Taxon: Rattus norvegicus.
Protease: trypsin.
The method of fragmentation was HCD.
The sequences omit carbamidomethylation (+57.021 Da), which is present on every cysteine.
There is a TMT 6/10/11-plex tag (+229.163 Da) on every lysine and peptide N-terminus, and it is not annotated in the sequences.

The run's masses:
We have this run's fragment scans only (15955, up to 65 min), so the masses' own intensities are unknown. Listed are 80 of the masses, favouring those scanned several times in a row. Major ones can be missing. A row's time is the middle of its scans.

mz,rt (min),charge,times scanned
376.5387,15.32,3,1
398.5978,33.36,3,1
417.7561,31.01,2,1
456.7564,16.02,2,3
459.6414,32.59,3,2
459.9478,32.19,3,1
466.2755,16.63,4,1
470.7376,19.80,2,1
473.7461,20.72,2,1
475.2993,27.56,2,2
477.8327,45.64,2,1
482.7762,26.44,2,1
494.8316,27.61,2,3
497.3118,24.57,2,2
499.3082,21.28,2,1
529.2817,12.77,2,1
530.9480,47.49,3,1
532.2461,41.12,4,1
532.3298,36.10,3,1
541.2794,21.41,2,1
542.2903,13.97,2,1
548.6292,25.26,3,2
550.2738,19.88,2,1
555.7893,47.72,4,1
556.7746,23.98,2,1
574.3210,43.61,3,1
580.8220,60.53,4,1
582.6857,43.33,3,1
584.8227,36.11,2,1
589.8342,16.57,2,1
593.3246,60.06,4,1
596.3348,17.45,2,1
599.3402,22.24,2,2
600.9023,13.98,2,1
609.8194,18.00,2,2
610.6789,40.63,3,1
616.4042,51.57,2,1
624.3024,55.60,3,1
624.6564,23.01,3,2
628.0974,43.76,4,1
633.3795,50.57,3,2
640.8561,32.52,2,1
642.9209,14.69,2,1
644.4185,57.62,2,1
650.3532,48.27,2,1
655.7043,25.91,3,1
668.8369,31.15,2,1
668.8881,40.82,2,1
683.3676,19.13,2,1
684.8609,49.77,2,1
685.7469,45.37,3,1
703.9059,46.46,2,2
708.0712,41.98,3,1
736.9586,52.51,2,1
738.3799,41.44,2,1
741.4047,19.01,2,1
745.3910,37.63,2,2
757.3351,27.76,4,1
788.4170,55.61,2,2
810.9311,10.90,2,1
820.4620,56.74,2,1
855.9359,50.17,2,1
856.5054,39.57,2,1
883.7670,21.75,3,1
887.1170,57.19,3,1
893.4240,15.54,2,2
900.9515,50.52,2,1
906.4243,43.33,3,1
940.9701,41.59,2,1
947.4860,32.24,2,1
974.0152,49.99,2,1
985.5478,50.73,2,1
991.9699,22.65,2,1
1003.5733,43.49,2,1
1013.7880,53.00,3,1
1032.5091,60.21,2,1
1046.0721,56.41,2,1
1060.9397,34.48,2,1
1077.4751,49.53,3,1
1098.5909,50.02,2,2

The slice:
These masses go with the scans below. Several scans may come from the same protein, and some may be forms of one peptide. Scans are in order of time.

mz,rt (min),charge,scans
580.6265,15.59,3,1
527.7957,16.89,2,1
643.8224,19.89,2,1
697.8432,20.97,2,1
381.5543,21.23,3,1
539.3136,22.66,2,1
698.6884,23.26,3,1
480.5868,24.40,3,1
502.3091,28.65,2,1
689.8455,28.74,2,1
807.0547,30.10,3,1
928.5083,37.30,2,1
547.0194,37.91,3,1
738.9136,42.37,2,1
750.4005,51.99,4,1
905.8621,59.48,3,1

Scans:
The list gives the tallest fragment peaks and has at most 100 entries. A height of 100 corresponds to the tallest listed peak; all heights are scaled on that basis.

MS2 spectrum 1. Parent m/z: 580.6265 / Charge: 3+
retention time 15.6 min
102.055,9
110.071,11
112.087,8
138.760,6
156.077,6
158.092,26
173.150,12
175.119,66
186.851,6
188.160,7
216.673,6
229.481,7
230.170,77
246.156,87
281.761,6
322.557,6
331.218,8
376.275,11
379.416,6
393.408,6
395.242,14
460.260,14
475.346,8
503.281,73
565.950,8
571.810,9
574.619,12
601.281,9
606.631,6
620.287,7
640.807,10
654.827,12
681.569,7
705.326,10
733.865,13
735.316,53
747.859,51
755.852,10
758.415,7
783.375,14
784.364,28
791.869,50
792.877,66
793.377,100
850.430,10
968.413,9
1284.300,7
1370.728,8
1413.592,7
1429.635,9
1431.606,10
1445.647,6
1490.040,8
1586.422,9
Fragment assignments:
| m/z | ion |
|---|---|
| 102.055 | E immonium |
| 112.087 | R-NH3 immonium |
| 158.092 | y1-NH3 |
| 175.119 | y1 |
| 230.170 | intact tag |
| 246.156 | y2 |
| 331.218 | b1 |
| 395.242 | y5++ |
| 460.260 | b2 |
| 503.281 | y7++ |
| 574.619 | precursor-H2O+++ |
| 620.287 | b3 |
| 640.807 | y9++ |
| 654.827 | b7++ |
| 705.326 | y10++ |
| 735.316 | b4 |
| 747.859 | b9++ |
| 783.375 | b10++ |
Candidate sequences:
#1 TECDSEKGEAR (almost certain)
From: Bromodomain PHD finger transcription factor (Bptf, A0A8I5ZVH2)

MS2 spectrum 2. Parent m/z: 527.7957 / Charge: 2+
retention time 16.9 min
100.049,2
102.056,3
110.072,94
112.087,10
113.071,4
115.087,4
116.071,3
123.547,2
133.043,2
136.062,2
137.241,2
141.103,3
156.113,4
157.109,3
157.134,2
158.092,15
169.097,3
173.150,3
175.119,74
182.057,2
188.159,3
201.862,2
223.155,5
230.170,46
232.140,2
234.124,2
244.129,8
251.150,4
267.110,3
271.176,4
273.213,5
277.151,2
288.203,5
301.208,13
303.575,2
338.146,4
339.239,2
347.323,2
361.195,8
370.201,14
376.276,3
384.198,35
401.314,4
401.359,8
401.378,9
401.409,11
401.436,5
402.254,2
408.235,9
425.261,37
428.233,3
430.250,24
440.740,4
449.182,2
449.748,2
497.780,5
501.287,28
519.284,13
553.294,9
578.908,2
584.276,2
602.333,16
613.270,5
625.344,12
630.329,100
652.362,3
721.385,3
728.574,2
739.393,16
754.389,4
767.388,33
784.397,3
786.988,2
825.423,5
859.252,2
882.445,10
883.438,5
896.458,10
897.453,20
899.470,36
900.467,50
Fragment assignments:
| m/z | ion |
|---|---|
| 102.056 | E immonium |
| 110.072 | H immonium |
| 112.087 | R-NH3 immonium |
| 157.109 | y1-H2O |
| 158.092 | y1-NH3 |
| 175.119 | y1 |
| 223.155 | int. HL-CO |
| 230.170 | intact tag |
| 251.150 | int. HL |
| 267.110 | int. EH |
| 271.176 | y2-NH3 |
| 273.213 | a1 |
| 288.203 | y2 |
| 301.208 | b1 |
| 338.146 | int. AEH |
| 384.198 | b5++ |
| 402.254 | a2 |
| 408.235 | y3-NH3 |
| 425.261 | y3 |
| 430.250 | b2 |
| 440.740 | b6++ |
| 501.287 | b3 |
| 519.284 | precursor-NH3++ |
| 602.333 | a4 |
| 625.344 | y5 |
| 630.329 | b4 |
| 739.393 | a5 |
| 754.389 | y6 |
| 767.388 | b5 |
Candidate sequences:
#1 AEAEHLR (almost certain)
From: Homer protein homolog 3 (Homer3, Q9Z2X5)

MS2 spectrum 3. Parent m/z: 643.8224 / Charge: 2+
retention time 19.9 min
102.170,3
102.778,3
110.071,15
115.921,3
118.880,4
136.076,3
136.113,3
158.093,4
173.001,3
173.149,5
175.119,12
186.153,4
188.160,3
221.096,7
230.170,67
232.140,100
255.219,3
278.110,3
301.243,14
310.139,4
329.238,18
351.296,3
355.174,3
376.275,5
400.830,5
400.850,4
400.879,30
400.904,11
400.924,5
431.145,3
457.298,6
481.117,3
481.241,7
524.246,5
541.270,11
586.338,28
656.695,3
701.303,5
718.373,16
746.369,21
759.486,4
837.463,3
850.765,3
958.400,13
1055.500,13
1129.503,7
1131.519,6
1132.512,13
Fragment assignments:
| m/z | ion |
|---|---|
| 158.093 | y1-NH3 |
| 175.119 | y1 |
| 230.170 | intact tag |
| 232.140 | y2 |
| 301.243 | a1 |
| 310.139 | int. PPD |
| 329.238 | b1 |
| 457.298 | b2 |
| 524.246 | y5-NH3 |
| 541.270 | y5 |
| 586.338 | b3 |
| 701.303 | y6 |
| 718.373 | a4 |
| 746.369 | b4 |
| 958.400 | y8 |
| 1055.500 | b7 |
Candidate sequences:
#1 VQECPPDGR (almost certain)
From: ADAMTS-like protein 2 (Adamtsl2, A6JTK4)

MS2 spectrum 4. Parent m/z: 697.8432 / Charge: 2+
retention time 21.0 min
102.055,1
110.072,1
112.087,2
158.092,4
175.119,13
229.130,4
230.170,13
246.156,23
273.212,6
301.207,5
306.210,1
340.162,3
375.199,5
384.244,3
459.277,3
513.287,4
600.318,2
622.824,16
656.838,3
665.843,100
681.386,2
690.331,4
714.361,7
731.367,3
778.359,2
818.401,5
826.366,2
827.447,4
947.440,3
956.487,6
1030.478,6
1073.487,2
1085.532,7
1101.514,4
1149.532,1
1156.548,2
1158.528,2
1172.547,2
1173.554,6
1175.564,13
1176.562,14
Fragment assignments:
| m/z | ion |
|---|---|
| 102.055 | E immonium |
| 112.087 | R-NH3 immonium |
| 158.092 | y1-NH3 |
| 175.119 | y1 |
| 229.130 | y2-NH3 |
| 230.170 | intact tag |
| 246.156 | y2 |
| 273.212 | a1 |
| 301.207 | b1 |
| 375.199 | y3 |
| 384.244 | b2-CH4SO |
| 513.287 | b3-CH4SO |
| 600.318 | b4-CH4SO |
| 665.843 | precursor-CH4SO++ |
| 714.361 | b5-CH4SO |
| 731.367 | y6 |
| 778.359 | b5 |
| 818.401 | y7 |
| 827.447 | b6-CH4SO |
| 947.440 | y8 |
| 956.487 | b7-CH4SO |
| 1030.478 | y9-CH4SO |
| 1085.532 | b8-CH4SO |
| 1149.532 | b8 |
Candidate sequences:
#1 AM[Oxidation]ESNLEEAR (almost certain)
From: Homer protein homolog 3 (Homer3, Q9Z2X5)

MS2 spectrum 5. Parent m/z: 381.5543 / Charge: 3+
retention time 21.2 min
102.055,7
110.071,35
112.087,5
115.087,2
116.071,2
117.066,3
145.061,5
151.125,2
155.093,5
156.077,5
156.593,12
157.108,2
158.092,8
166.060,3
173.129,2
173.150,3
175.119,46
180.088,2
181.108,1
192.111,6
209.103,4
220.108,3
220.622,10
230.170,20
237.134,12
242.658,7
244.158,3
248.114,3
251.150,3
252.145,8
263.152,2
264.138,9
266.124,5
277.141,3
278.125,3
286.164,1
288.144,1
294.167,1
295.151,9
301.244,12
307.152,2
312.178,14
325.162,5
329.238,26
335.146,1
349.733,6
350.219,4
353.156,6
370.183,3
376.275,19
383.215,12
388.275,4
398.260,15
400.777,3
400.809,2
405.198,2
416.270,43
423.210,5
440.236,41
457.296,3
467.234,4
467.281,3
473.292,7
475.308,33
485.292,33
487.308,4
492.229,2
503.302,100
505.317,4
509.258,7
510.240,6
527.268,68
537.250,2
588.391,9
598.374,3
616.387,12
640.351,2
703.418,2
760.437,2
Fragment assignments:
| m/z | ion |
|---|---|
| 110.071 | H immonium |
| 112.087 | R-NH3 immonium |
| 117.066 | int. SG-CO |
| 145.061 | int. SG |
| 156.593 | y2++ |
| 157.108 | y1-H2O |
| 158.092 | y1-NH3 |
| 175.119 | y1 |
| 181.108 | int. AH-CO |
| 192.111 | y3++ |
| 209.103 | int. AH |
| 220.622 | y4++ |
| 230.170 | intact tag |
| 264.138 | y5++ |
| 266.124 | int. GAH |
| 294.167 | y2-H2O |
| 295.151 | y2-NH3 |
| 301.244 | a1 |
| 312.178 | y2 |
| 329.238 | b1 |
| 353.156 | int. SGAH |
| 383.215 | y3 |
| 388.275 | a2 |
| 398.260 | b2-H2O |
| 416.270 | b2 |
| 423.210 | y4-NH3 |
| 440.236 | y4 |
| 475.308 | a3 |
| 485.292 | b3-H2O |
| 503.302 | b3 |
| 509.258 | y5-H2O |
| 510.240 | y5-NH3 |
| 527.268 | y5 |
| 588.391 | a4 |
| 598.374 | b4-H2O |
| 616.387 | b4 |
| 640.351 | y6 |
| 703.418 | b5 |
| 760.437 | b6 |
Candidate sequences:
#1 VSSLSGAHR (almost certain)
From: DEAH-box helicase 37 (Dhx37, A0ABK0LZ73)

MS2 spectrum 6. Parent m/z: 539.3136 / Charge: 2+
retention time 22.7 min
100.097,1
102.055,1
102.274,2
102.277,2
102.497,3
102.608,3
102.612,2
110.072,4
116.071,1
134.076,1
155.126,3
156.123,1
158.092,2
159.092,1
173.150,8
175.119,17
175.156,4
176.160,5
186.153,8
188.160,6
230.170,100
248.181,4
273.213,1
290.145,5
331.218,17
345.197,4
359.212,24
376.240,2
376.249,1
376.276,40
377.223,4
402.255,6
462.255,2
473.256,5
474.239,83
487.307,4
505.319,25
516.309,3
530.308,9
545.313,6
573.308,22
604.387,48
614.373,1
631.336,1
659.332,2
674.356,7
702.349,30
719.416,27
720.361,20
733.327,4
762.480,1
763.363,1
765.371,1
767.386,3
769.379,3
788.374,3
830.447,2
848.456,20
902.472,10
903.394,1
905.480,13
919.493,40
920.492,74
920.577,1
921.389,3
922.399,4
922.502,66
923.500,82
Fragment assignments: none made
Candidate sequences: unidentified

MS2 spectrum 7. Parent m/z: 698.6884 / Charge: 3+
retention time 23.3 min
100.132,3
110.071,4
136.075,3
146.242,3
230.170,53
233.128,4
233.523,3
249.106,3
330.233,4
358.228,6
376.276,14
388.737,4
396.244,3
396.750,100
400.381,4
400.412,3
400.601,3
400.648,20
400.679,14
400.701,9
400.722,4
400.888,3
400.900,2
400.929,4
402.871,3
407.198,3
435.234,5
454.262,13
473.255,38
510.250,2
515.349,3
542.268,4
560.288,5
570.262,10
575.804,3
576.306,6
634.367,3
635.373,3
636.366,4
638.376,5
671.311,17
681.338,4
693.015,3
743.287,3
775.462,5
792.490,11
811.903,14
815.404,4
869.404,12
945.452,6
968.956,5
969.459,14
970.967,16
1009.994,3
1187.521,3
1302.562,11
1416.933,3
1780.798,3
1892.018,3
Fragment assignments:
| m/z | ion |
|---|---|
| 136.075 | Y immonium |
| 230.170 | intact tag |
| 330.233 | a1 |
| 358.228 | b1 |
| 376.276 | y1 |
| 396.750 | y4++ |
| 454.262 | y5++ |
| 473.255 | b2 |
| 515.349 | y2-NH3 |
| 560.288 | b3 |
| 575.804 | y7++ |
| 693.015 | precursor-NH3+++ |
| 775.462 | y4-NH3 |
| 792.490 | y4 |
| 815.404 | b6 |
| 1302.562 | b10 |
Candidate sequences:
#1 QDSPSAEQDDPYRK (almost certain)
From: Transmembrane protein 131-like (Tmem131l, D3ZRG1)

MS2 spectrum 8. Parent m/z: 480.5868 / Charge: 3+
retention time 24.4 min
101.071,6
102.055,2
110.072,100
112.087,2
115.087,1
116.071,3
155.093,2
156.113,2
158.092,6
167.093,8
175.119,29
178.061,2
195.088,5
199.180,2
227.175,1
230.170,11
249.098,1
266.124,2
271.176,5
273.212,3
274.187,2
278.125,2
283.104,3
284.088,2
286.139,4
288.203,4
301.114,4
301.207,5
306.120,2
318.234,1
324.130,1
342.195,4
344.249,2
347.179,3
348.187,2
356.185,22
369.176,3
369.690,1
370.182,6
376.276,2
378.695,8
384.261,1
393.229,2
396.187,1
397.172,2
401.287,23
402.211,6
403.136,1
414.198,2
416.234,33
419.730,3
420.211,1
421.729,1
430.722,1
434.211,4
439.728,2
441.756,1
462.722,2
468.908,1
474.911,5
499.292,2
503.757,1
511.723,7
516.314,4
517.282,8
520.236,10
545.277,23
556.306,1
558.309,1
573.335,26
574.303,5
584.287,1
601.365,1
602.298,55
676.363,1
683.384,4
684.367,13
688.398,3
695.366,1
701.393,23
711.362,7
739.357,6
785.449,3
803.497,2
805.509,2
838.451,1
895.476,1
Fragment assignments:
| m/z | ion |
|---|---|
| 101.071 | Q immonium |
| 102.055 | E immonium |
| 110.072 | H immonium |
| 112.087 | R-NH3 immonium |
| 158.092 | y1-NH3 |
| 167.093 | int. GH-CO |
| 175.119 | y1 |
| 195.088 | int. GH |
| 199.180 | int. LL-CO |
| 227.175 | int. LL |
| 230.170 | intact tag |
| 266.124 | int. HQ |
| 271.176 | y2-NH3 |
| 273.212 | a1 |
| 286.139 | int. GDL |
| 288.203 | y2 |
| 301.114 | int. QGD |
| 301.207 | b1 |
| 306.120 | int. EGH-H2O |
| 324.130 | int. EGH |
| 342.195 | y6-H2O++ |
| 370.182 | b5++ |
| 384.261 | y3-NH3 |
| 401.287 | y3 |
| 414.198 | int. QGDL |
| 416.234 | b2 |
| 419.730 | y7++ |
| 434.211 | b6++ |
| 439.728 | y8-NH3++ |
| 462.722 | b7++ |
| 474.911 | precursor-NH3+++ |
| 499.292 | y4-NH3 |
| 503.757 | y9-H2O++ |
| 511.723 | b8-NH3++ |
| 516.314 | y4 |
| 517.282 | a3 |
| 520.236 | b8++ |
| 545.277 | b3 |
| 556.306 | y5-NH3 |
| 573.335 | y5 |
| 574.303 | a4 |
| 584.287 | b4-H2O |
| 602.298 | b4 |
| 683.384 | y6-H2O |
| 684.367 | y6-NH3 |
| 701.393 | y6 |
| 711.362 | a5 |
| 739.357 | b5 |
| 838.451 | y7 |
| 895.476 | y8 |
Candidate sequences:
#1 ADEGHQGDLLR (almost certain)
From: Bromodomain PHD finger transcription factor (Bptf, A0A8I5ZVH2)

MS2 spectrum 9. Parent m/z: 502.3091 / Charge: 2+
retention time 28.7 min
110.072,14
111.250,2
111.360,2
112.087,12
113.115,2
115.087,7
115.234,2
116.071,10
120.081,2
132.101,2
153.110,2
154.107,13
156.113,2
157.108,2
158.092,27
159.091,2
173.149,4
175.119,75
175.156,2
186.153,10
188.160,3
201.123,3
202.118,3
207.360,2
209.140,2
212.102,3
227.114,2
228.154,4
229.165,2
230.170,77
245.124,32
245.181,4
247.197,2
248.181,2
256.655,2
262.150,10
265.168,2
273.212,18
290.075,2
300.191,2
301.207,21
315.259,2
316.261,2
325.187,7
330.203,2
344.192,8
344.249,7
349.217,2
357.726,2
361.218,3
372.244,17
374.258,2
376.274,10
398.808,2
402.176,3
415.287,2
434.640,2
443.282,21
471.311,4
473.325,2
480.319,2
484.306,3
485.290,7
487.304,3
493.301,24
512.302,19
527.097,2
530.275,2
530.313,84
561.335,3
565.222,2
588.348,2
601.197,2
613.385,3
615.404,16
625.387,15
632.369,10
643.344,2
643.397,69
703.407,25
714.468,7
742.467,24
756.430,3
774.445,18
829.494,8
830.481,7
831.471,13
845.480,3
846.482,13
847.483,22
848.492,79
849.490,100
Fragment assignments:
| m/z | ion |
|---|---|
| 112.087 | R-NH3 immonium |
| 157.108 | y1-H2O |
| 158.092 | y1-NH3 |
| 175.119 | y1 |
| 201.123 | int. SL |
| 230.170 | intact tag |
| 245.124 | y2-NH3 |
| 262.150 | y2 |
| 273.212 | a1 |
| 300.191 | int. SLV |
| 301.207 | b1 |
| 344.192 | y3-NH3 |
| 344.249 | a2 |
| 361.218 | y3 |
| 372.244 | b2 |
| 415.287 | a3 |
| 443.282 | b3 |
| 493.301 | precursor-H2O++ |
| 512.302 | b4-H2O |
| 530.313 | b4 |
| 561.335 | y5 |
| 615.404 | a5 |
| 625.387 | b5-H2O |
| 632.369 | y6 |
| 643.397 | b5 |
| 703.407 | y7 |
| 714.468 | a6 |
| 742.467 | b6 |
| 829.494 | b7 |
Candidate sequences:
#1 AAASLVSR (almost certain)
From: Ral GTPase-activating protein subunit alpha-1 (Ralgapa1, O55007)

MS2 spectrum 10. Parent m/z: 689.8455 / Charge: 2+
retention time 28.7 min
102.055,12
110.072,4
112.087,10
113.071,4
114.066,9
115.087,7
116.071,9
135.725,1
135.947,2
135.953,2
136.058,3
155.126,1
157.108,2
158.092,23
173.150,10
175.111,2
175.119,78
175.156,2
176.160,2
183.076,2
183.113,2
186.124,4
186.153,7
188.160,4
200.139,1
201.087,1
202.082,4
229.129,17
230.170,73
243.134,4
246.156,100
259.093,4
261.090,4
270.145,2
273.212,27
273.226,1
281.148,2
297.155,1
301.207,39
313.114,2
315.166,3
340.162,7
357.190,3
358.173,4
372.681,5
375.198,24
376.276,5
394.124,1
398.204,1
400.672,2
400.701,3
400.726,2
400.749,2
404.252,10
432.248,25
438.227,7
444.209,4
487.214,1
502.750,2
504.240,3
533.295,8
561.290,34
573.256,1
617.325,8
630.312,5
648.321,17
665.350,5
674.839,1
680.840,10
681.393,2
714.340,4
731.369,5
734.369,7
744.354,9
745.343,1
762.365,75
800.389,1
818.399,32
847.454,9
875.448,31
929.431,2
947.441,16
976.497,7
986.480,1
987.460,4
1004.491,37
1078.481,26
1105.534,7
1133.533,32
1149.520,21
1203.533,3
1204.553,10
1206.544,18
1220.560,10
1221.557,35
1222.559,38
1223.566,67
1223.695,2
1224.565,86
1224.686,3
Relative to scan 4, the neutral mass is about 16.00 Da lighter. Recurring here: that scan's b1, y1, y2, y3, y6, y7 and y8. Moved by the same mass: that scan's b5 to 762.365, b8 to 1133.533.
Fragment assignments:
| m/z | ion |
|---|---|
| 102.055 | E immonium |
| 112.087 | R-NH3 immonium |
| 157.108 | y1-H2O |
| 158.092 | y1-NH3 |
| 175.119 | y1 |
| 183.076 | int. EA-H2O |
| 201.087 | int. EA |
| 202.082 | int. SN |
| 229.129 | y2-NH3 |
| 230.170 | intact tag |
| 243.134 | int. LE |
| 246.156 | y2 |
| 259.093 | int. EE |
| 261.090 | int. ME |
| 273.212 | a1 |
| 297.155 | int. SNL-H2O |
| 301.207 | b1 |
| 315.166 | int. SNL |
| 357.190 | y3-H2O |
| 358.173 | y3-NH3 |
| 375.198 | y3 |
| 400.701 | y7-H2O++ |
| 404.252 | a2 |
| 432.248 | b2 |
| 444.209 | int. ESNL |
| 487.214 | y4-NH3 |
| 504.240 | y4 |
| 533.295 | a3 |
| 561.290 | b3 |
| 617.325 | y5 |
| 630.312 | b4-H2O |
| 648.321 | b4 |
| 680.840 | precursor-H2O++ |
| 714.340 | y6-NH3 |
| 731.369 | y6 |
| 734.369 | a5 |
| 744.354 | b5-H2O |
| 745.343 | b5-NH3 |
| 762.365 | b5 |
| 800.389 | y7-H2O |
| 818.399 | y7 |
| 847.454 | a6 |
| 875.448 | b6 |
| 929.431 | y8-H2O |
| 947.441 | y8 |
| 976.497 | a7 |
| 986.480 | b7-H2O |
| 987.460 | b7-NH3 |
| 1004.491 | b7 |
| 1078.481 | y9 |
| 1105.534 | a8 |
| 1133.533 | b8 |
Candidate sequences:
#1 AMESNLEEAR (almost certain)
From: Homer protein homolog 3 (Homer3, Q9Z2X5)

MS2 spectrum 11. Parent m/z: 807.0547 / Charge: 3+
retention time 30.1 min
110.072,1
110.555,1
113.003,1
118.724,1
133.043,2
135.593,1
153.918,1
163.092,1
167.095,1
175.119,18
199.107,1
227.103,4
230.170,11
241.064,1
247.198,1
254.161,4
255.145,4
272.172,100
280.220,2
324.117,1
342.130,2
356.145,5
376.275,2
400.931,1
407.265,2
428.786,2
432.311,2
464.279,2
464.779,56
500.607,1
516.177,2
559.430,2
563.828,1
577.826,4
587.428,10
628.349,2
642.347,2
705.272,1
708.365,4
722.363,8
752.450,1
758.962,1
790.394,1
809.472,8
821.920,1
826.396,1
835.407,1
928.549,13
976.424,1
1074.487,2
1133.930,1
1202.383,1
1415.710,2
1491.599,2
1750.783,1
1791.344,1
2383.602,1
Fragment assignments:
| m/z | ion |
|---|---|
| 133.043 | C(cam) immonium |
| 175.119 | y1 |
| 199.107 | int. PE-CO |
| 227.103 | int. PE |
| 230.170 | intact tag |
| 254.161 | y2-H2O |
| 255.145 | y2-NH3 |
| 272.172 | y2 |
| 324.117 | int. PED-H2O |
| 342.130 | int. PED |
| 356.145 | int. PEE |
| 407.265 | b3++ |
| 464.779 | b4++ |
| 516.177 | int. PEEC |
| 559.430 | a1 |
| 577.826 | b6++ |
| 587.428 | b1 |
| 642.347 | b7++ |
| 705.272 | int. PEEAYD |
| 722.363 | b8++ |
| 835.407 | b10++ |
| 928.549 | b4 |
| 1074.487 | b14++ |
| 1491.599 | y12 |
Candidate sequences:
#1 KPEDPEECPEEAYDPR (almost certain)
From: NEFA-interacting nuclear protein NIP30 (Psme3ip1, Q6AY90)

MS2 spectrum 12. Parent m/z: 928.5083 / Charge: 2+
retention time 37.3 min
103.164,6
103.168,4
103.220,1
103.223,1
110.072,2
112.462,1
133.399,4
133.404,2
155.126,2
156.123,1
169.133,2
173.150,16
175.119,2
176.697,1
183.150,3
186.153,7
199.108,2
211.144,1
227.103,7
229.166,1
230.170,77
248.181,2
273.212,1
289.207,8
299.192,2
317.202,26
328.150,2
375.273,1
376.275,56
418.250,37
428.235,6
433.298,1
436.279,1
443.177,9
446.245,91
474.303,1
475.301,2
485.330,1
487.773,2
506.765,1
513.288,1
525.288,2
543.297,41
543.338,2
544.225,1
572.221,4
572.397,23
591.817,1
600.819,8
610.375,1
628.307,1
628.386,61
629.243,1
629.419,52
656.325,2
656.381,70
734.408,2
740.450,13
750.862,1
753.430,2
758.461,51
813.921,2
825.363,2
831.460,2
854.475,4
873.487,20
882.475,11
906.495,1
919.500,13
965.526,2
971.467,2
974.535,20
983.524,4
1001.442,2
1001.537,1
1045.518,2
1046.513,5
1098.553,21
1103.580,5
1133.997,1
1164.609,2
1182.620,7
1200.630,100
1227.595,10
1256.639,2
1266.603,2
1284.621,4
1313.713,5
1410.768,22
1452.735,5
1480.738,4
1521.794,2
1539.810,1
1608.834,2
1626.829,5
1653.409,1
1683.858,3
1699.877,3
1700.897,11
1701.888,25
Fragment assignments:
| m/z | ion |
|---|---|
| 183.150 | int. PI-CO |
| 199.108 | int. EP-CO |
| 211.144 | int. PI |
| 227.103 | int. EP |
| 230.170 | intact tag |
| 289.207 | a1 |
| 317.202 | b1 |
| 328.150 | int. PET |
| 376.275 | y1 |
| 418.250 | a2 |
| 428.235 | b2-H2O |
| 443.177 | int. PETN[Deamidated] |
| 446.245 | b2 |
| 487.773 | y7++ |
| 525.288 | b3-H2O |
| 543.297 | b3 |
| 572.221 | int. PETN[Deamidated]E |
| 572.397 | y3 |
| 591.817 | y9-H2O++ |
| 600.819 | y9++ |
| 628.386 | a4 |
| 629.243 | int. PETN[Deamidated]EG |
| 629.419 | y4 |
| 656.381 | b4 |
| 740.450 | y5-H2O |
| 753.430 | b5 |
| 758.461 | y5 |
| 873.487 | y6 |
| 882.475 | b6 |
| 919.500 | precursor-H2O++ |
| 974.535 | y7 |
| 983.524 | b7 |
| 1098.553 | b8 |
| 1103.580 | y8 |
| 1182.620 | y9-H2O |
| 1200.630 | y9 |
| 1227.595 | b9 |
| 1266.603 | b10-H2O |
| 1284.621 | b10 |
| 1313.713 | y10 |
| 1410.768 | y11 |
| 1452.735 | a12 |
| 1480.738 | b12 |
| 1521.794 | y12-H2O |
| 1539.810 | y12 |
Candidate sequences:
#1 SEPIPETN[Deamidated]EGPVK (almost certain)
From: Protein disulfide-isomerase A3 (Pdia3, P11598)

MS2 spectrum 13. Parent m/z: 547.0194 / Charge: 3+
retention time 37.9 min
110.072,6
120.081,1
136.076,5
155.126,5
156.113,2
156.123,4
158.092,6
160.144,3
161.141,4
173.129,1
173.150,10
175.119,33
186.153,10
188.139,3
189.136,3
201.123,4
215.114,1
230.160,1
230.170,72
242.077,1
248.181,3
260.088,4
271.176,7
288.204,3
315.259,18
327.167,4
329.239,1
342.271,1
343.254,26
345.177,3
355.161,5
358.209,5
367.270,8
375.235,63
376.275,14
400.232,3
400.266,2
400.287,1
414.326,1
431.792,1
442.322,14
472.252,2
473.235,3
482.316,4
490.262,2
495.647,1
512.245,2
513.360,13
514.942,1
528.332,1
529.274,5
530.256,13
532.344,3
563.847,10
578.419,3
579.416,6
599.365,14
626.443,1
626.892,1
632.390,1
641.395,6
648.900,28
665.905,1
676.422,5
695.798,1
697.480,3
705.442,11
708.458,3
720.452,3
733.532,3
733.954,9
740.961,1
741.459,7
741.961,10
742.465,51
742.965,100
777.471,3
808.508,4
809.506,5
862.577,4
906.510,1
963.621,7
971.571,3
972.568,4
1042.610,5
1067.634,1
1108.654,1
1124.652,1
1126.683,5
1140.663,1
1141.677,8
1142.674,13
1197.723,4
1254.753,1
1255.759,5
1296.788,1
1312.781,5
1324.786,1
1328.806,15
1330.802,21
Fragment assignments:
| m/z | ion |
|---|---|
| 136.076 | Y immonium |
| 230.170 | intact tag |
| 315.259 | a1 |
| 343.254 | b1 |
| 367.270 | y2++ |
| 376.275 | y1 |
| 414.326 | a2 |
| 431.792 | y3++ |
| 442.322 | b2 |
| 482.316 | y4++ |
| 513.360 | b3 |
| 563.847 | y5++ |
| 599.365 | y6++ |
| 632.390 | b7++ |
| 648.900 | y7++ |
| 676.422 | b4 |
| 733.532 | y2 |
| 777.471 | b5 |
| 862.577 | y3 |
| 906.510 | b6 |
| 963.621 | y4 |
| 1126.683 | y5 |
| 1197.723 | y6 |
| 1296.788 | y7 |
Candidate sequences:
#1 IVAYTEKK (almost certain)
From: Protein disulfide-isomerase A3 (Pdia3, P11598)

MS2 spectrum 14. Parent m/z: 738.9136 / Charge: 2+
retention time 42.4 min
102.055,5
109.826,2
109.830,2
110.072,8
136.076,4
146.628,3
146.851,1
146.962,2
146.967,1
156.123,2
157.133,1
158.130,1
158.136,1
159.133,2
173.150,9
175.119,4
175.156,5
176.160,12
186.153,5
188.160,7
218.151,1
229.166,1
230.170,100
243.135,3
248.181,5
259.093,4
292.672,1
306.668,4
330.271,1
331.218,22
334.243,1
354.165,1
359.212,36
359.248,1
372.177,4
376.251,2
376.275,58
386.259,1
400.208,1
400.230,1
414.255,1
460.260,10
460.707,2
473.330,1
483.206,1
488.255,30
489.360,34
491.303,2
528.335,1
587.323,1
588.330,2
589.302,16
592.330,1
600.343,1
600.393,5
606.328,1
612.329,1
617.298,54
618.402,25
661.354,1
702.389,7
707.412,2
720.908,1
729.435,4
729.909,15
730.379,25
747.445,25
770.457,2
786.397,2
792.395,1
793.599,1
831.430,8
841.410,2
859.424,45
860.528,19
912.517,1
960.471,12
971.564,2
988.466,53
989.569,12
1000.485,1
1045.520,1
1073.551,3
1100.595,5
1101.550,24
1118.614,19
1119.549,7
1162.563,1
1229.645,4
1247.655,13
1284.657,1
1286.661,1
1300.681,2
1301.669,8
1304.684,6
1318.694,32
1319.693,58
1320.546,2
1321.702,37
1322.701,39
Fragment assignments:
| m/z | ion |
|---|---|
| 102.055 | E immonium |
| 230.170 | intact tag |
| 243.135 | int. EL |
| 259.093 | int. EE |
| 331.218 | a1 |
| 354.165 | int. EEL-H2O |
| 359.212 | b1 |
| 359.248 | y1-NH3 |
| 372.177 | int. EEL |
| 376.275 | y1 |
| 460.260 | a2 |
| 488.255 | b2 |
| 489.360 | y2 |
| 589.302 | a3 |
| 600.393 | y3-H2O |
| 617.298 | b3 |
| 618.402 | y3 |
| 702.389 | a4 |
| 729.435 | y4-H2O |
| 729.909 | precursor-H2O++ |
| 730.379 | b4 |
| 747.445 | y4 |
| 831.430 | a5 |
| 841.410 | b5-H2O |
| 859.424 | b5 |
| 860.528 | y5 |
| 960.471 | a6 |
| 971.564 | y6-H2O |
| 988.466 | b6 |
| 989.569 | y6 |
| 1073.551 | a7 |
| 1100.595 | y7-H2O |
| 1101.550 | b7 |
| 1118.614 | y7 |
Candidate sequences:
#1 EEELEELK (almost certain)
From: NEFA-interacting nuclear protein NIP30 (Psme3ip1, Q6AY90)

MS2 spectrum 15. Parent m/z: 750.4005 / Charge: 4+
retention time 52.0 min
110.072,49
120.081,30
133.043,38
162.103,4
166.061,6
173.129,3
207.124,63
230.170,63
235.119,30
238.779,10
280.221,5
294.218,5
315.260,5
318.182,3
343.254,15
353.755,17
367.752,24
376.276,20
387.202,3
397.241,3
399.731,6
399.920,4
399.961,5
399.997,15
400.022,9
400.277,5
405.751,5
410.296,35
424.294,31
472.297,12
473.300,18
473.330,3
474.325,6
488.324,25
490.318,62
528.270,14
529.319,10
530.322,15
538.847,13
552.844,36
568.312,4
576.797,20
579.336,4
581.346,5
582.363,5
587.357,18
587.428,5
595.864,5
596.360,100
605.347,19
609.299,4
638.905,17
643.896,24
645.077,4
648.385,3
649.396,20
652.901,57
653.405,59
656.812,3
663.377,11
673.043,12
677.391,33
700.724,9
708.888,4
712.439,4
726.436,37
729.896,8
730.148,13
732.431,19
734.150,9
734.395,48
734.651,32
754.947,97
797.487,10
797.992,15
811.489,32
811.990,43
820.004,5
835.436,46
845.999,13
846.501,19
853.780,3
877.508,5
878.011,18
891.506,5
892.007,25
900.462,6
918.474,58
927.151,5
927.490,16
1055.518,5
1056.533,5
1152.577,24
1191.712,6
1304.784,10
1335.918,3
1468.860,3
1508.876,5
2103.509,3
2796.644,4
Fragment assignments:
| m/z | ion |
|---|---|
| 110.072 | H immonium |
| 120.081 | F immonium |
| 133.043 | C(cam) immonium |
| 207.124 | int. PH-CO |
| 230.170 | intact tag |
| 235.119 | int. PH |
| 294.218 | b1++ |
| 318.182 | int. IFG |
| 367.752 | b2++ |
| 376.276 | y1 |
| 424.294 | b3++ |
| 488.324 | b4++ |
| 490.318 | y2 |
| 552.844 | b5++ |
| 587.357 | b6-H2O++ |
| 587.428 | b1 |
| 596.360 | b6++ |
| 605.347 | y3 |
| 643.896 | b7-H2O++ |
| 652.901 | b7++ |
| 653.405 | b7++ 13C |
| 726.436 | b8++ |
| 734.150 | precursor-CH4SO++++ |
| 734.395 | y4 |
| 754.947 | b9++ |
| 811.489 | b10++ |
| 811.990 | b10++ 13C |
| 835.436 | y5 |
| 891.506 | b11++ |
| 892.007 | b11++ 13C |
| 918.474 | y6-CH4SO |
| 1152.577 | y8-CH4SO |
| 1191.712 | b6 |
| 1508.876 | b9 |
Candidate sequences:
#1 KFIQESIFGLCPHM[Oxidation]TEDNK as its M+1 isotope (highly likely)
#2 KFIQESIFGLCP[Oxidation]HMTEDNK as its M+1 isotope (less likely)
#3 KFIQESIFGLCPH[Oxidation]MTEDNK as its M+1 isotope (less likely)
From: Protein disulfide-isomerase A3 (Pdia3, P11598)

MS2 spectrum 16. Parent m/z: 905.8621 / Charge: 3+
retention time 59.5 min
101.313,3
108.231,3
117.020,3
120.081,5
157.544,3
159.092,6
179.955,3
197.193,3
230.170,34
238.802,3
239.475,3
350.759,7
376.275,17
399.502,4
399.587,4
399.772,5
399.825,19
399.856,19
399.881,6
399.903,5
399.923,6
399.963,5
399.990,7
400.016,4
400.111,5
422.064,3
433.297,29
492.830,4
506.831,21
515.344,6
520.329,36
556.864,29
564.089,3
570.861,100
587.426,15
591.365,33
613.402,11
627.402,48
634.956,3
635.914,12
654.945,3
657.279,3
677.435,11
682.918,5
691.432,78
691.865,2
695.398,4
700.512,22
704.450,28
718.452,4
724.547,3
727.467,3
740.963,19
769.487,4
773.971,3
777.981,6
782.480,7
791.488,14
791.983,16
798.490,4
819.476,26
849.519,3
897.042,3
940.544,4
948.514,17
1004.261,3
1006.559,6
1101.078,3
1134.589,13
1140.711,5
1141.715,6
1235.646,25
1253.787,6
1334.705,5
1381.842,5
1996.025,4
Fragment assignments:
| m/z | ion |
|---|---|
| 159.092 | W immonium |
| 230.170 | intact tag |
| 350.759 | b2++ |
| 376.275 | y1 |
| 433.297 | y2 |
| 506.831 | b5++ |
| 520.329 | y3 |
| 570.861 | b6++ |
| 587.426 | b1 |
| 591.365 | y4 |
| 627.402 | b7++ |
| 682.918 | b8-NH3++ |
| 691.432 | b8++ |
| 700.512 | b2 |
| 704.450 | y5 |
| 740.963 | b9++ |
| 782.480 | b10-H2O++ |
| 791.488 | b10++ |
| 791.983 | b10++ 13C |
| 819.476 | y6 |
| 940.544 | b12-NH3++ |
| 948.514 | y7 |
| 1006.559 | b13++ |
| 1134.589 | y8 |
| 1140.711 | b6 |
| 1141.715 | b6 13C |
| 1235.646 | y9 |
| 1253.787 | b7 |
| 1334.705 | y10 |
| 1381.842 | b8 |
Candidate sequences:
#1 KLPTNQLQVTWEDLASGK (almost certain)
From: Thioredoxin reductase 2, mitochondrial (Txnrd2, Q9Z0J5)

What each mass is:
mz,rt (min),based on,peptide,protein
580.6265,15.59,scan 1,TECDSEKGEAR,Bptf
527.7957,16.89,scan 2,AEAEHLR,Homer3
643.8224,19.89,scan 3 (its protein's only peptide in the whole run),VQECPPDGR,Adamtsl2 (rests on one peptide)
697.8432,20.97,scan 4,AM[Oxidation]ESNLEEAR,Homer3
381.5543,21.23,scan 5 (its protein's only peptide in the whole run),VSSLSGAHR,Dhx37 (rests on one peptide)
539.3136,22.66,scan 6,unknown,-
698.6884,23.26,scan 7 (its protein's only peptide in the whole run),QDSPSAEQDDPYRK,Tmem131l (rests on one peptide)
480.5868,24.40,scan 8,ADEGHQGDLLR,Bptf
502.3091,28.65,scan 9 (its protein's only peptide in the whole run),AAASLVSR,Ralgapa1 (rests on one peptide)
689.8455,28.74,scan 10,AMESNLEEAR,Homer3
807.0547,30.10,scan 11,KPEDPEECPEEAYDPR,Psme3ip1
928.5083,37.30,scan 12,SEPIPETN[Deamidated]EGPVK,Pdia3
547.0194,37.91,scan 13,IVAYTEKK,Pdia3
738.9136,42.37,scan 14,EEELEELK,Psme3ip1
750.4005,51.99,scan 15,KFIQESIFGLCPHM[Oxidation]TEDNK as its M+1 isotope (site uncertain),Pdia3
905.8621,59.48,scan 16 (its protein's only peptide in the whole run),KLPTNQLQVTWEDLASGK,Txnrd2 (rests on one peptide)

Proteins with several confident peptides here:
- Scans 1 and 8: 2 peptides of Bromodomain PHD finger transcription factor (Bptf, A0A8I5ZVH2). These scans cover residues 1101-1111 and 1249-1259 of its 3111 residues.
- Scans 2, 4 and 10: 2 peptides of Homer protein homolog 3 (Homer3, Q9Z2X5). These scans cover residues 221-227 and 310-319 of its 358 residues.
- Scans 11 and 14: 2 peptides of NEFA-interacting nuclear protein NIP30 (Psme3ip1, Q6AY90). These scans cover residues 37-52 and 106-113 of its 254 residues.
- Scans 12, 13 and 15: 3 peptides of Protein disulfide-isomerase A3 (Pdia3, P11598). These scans cover residues 219-226, 234-252 and 367-379 of its 505 residues.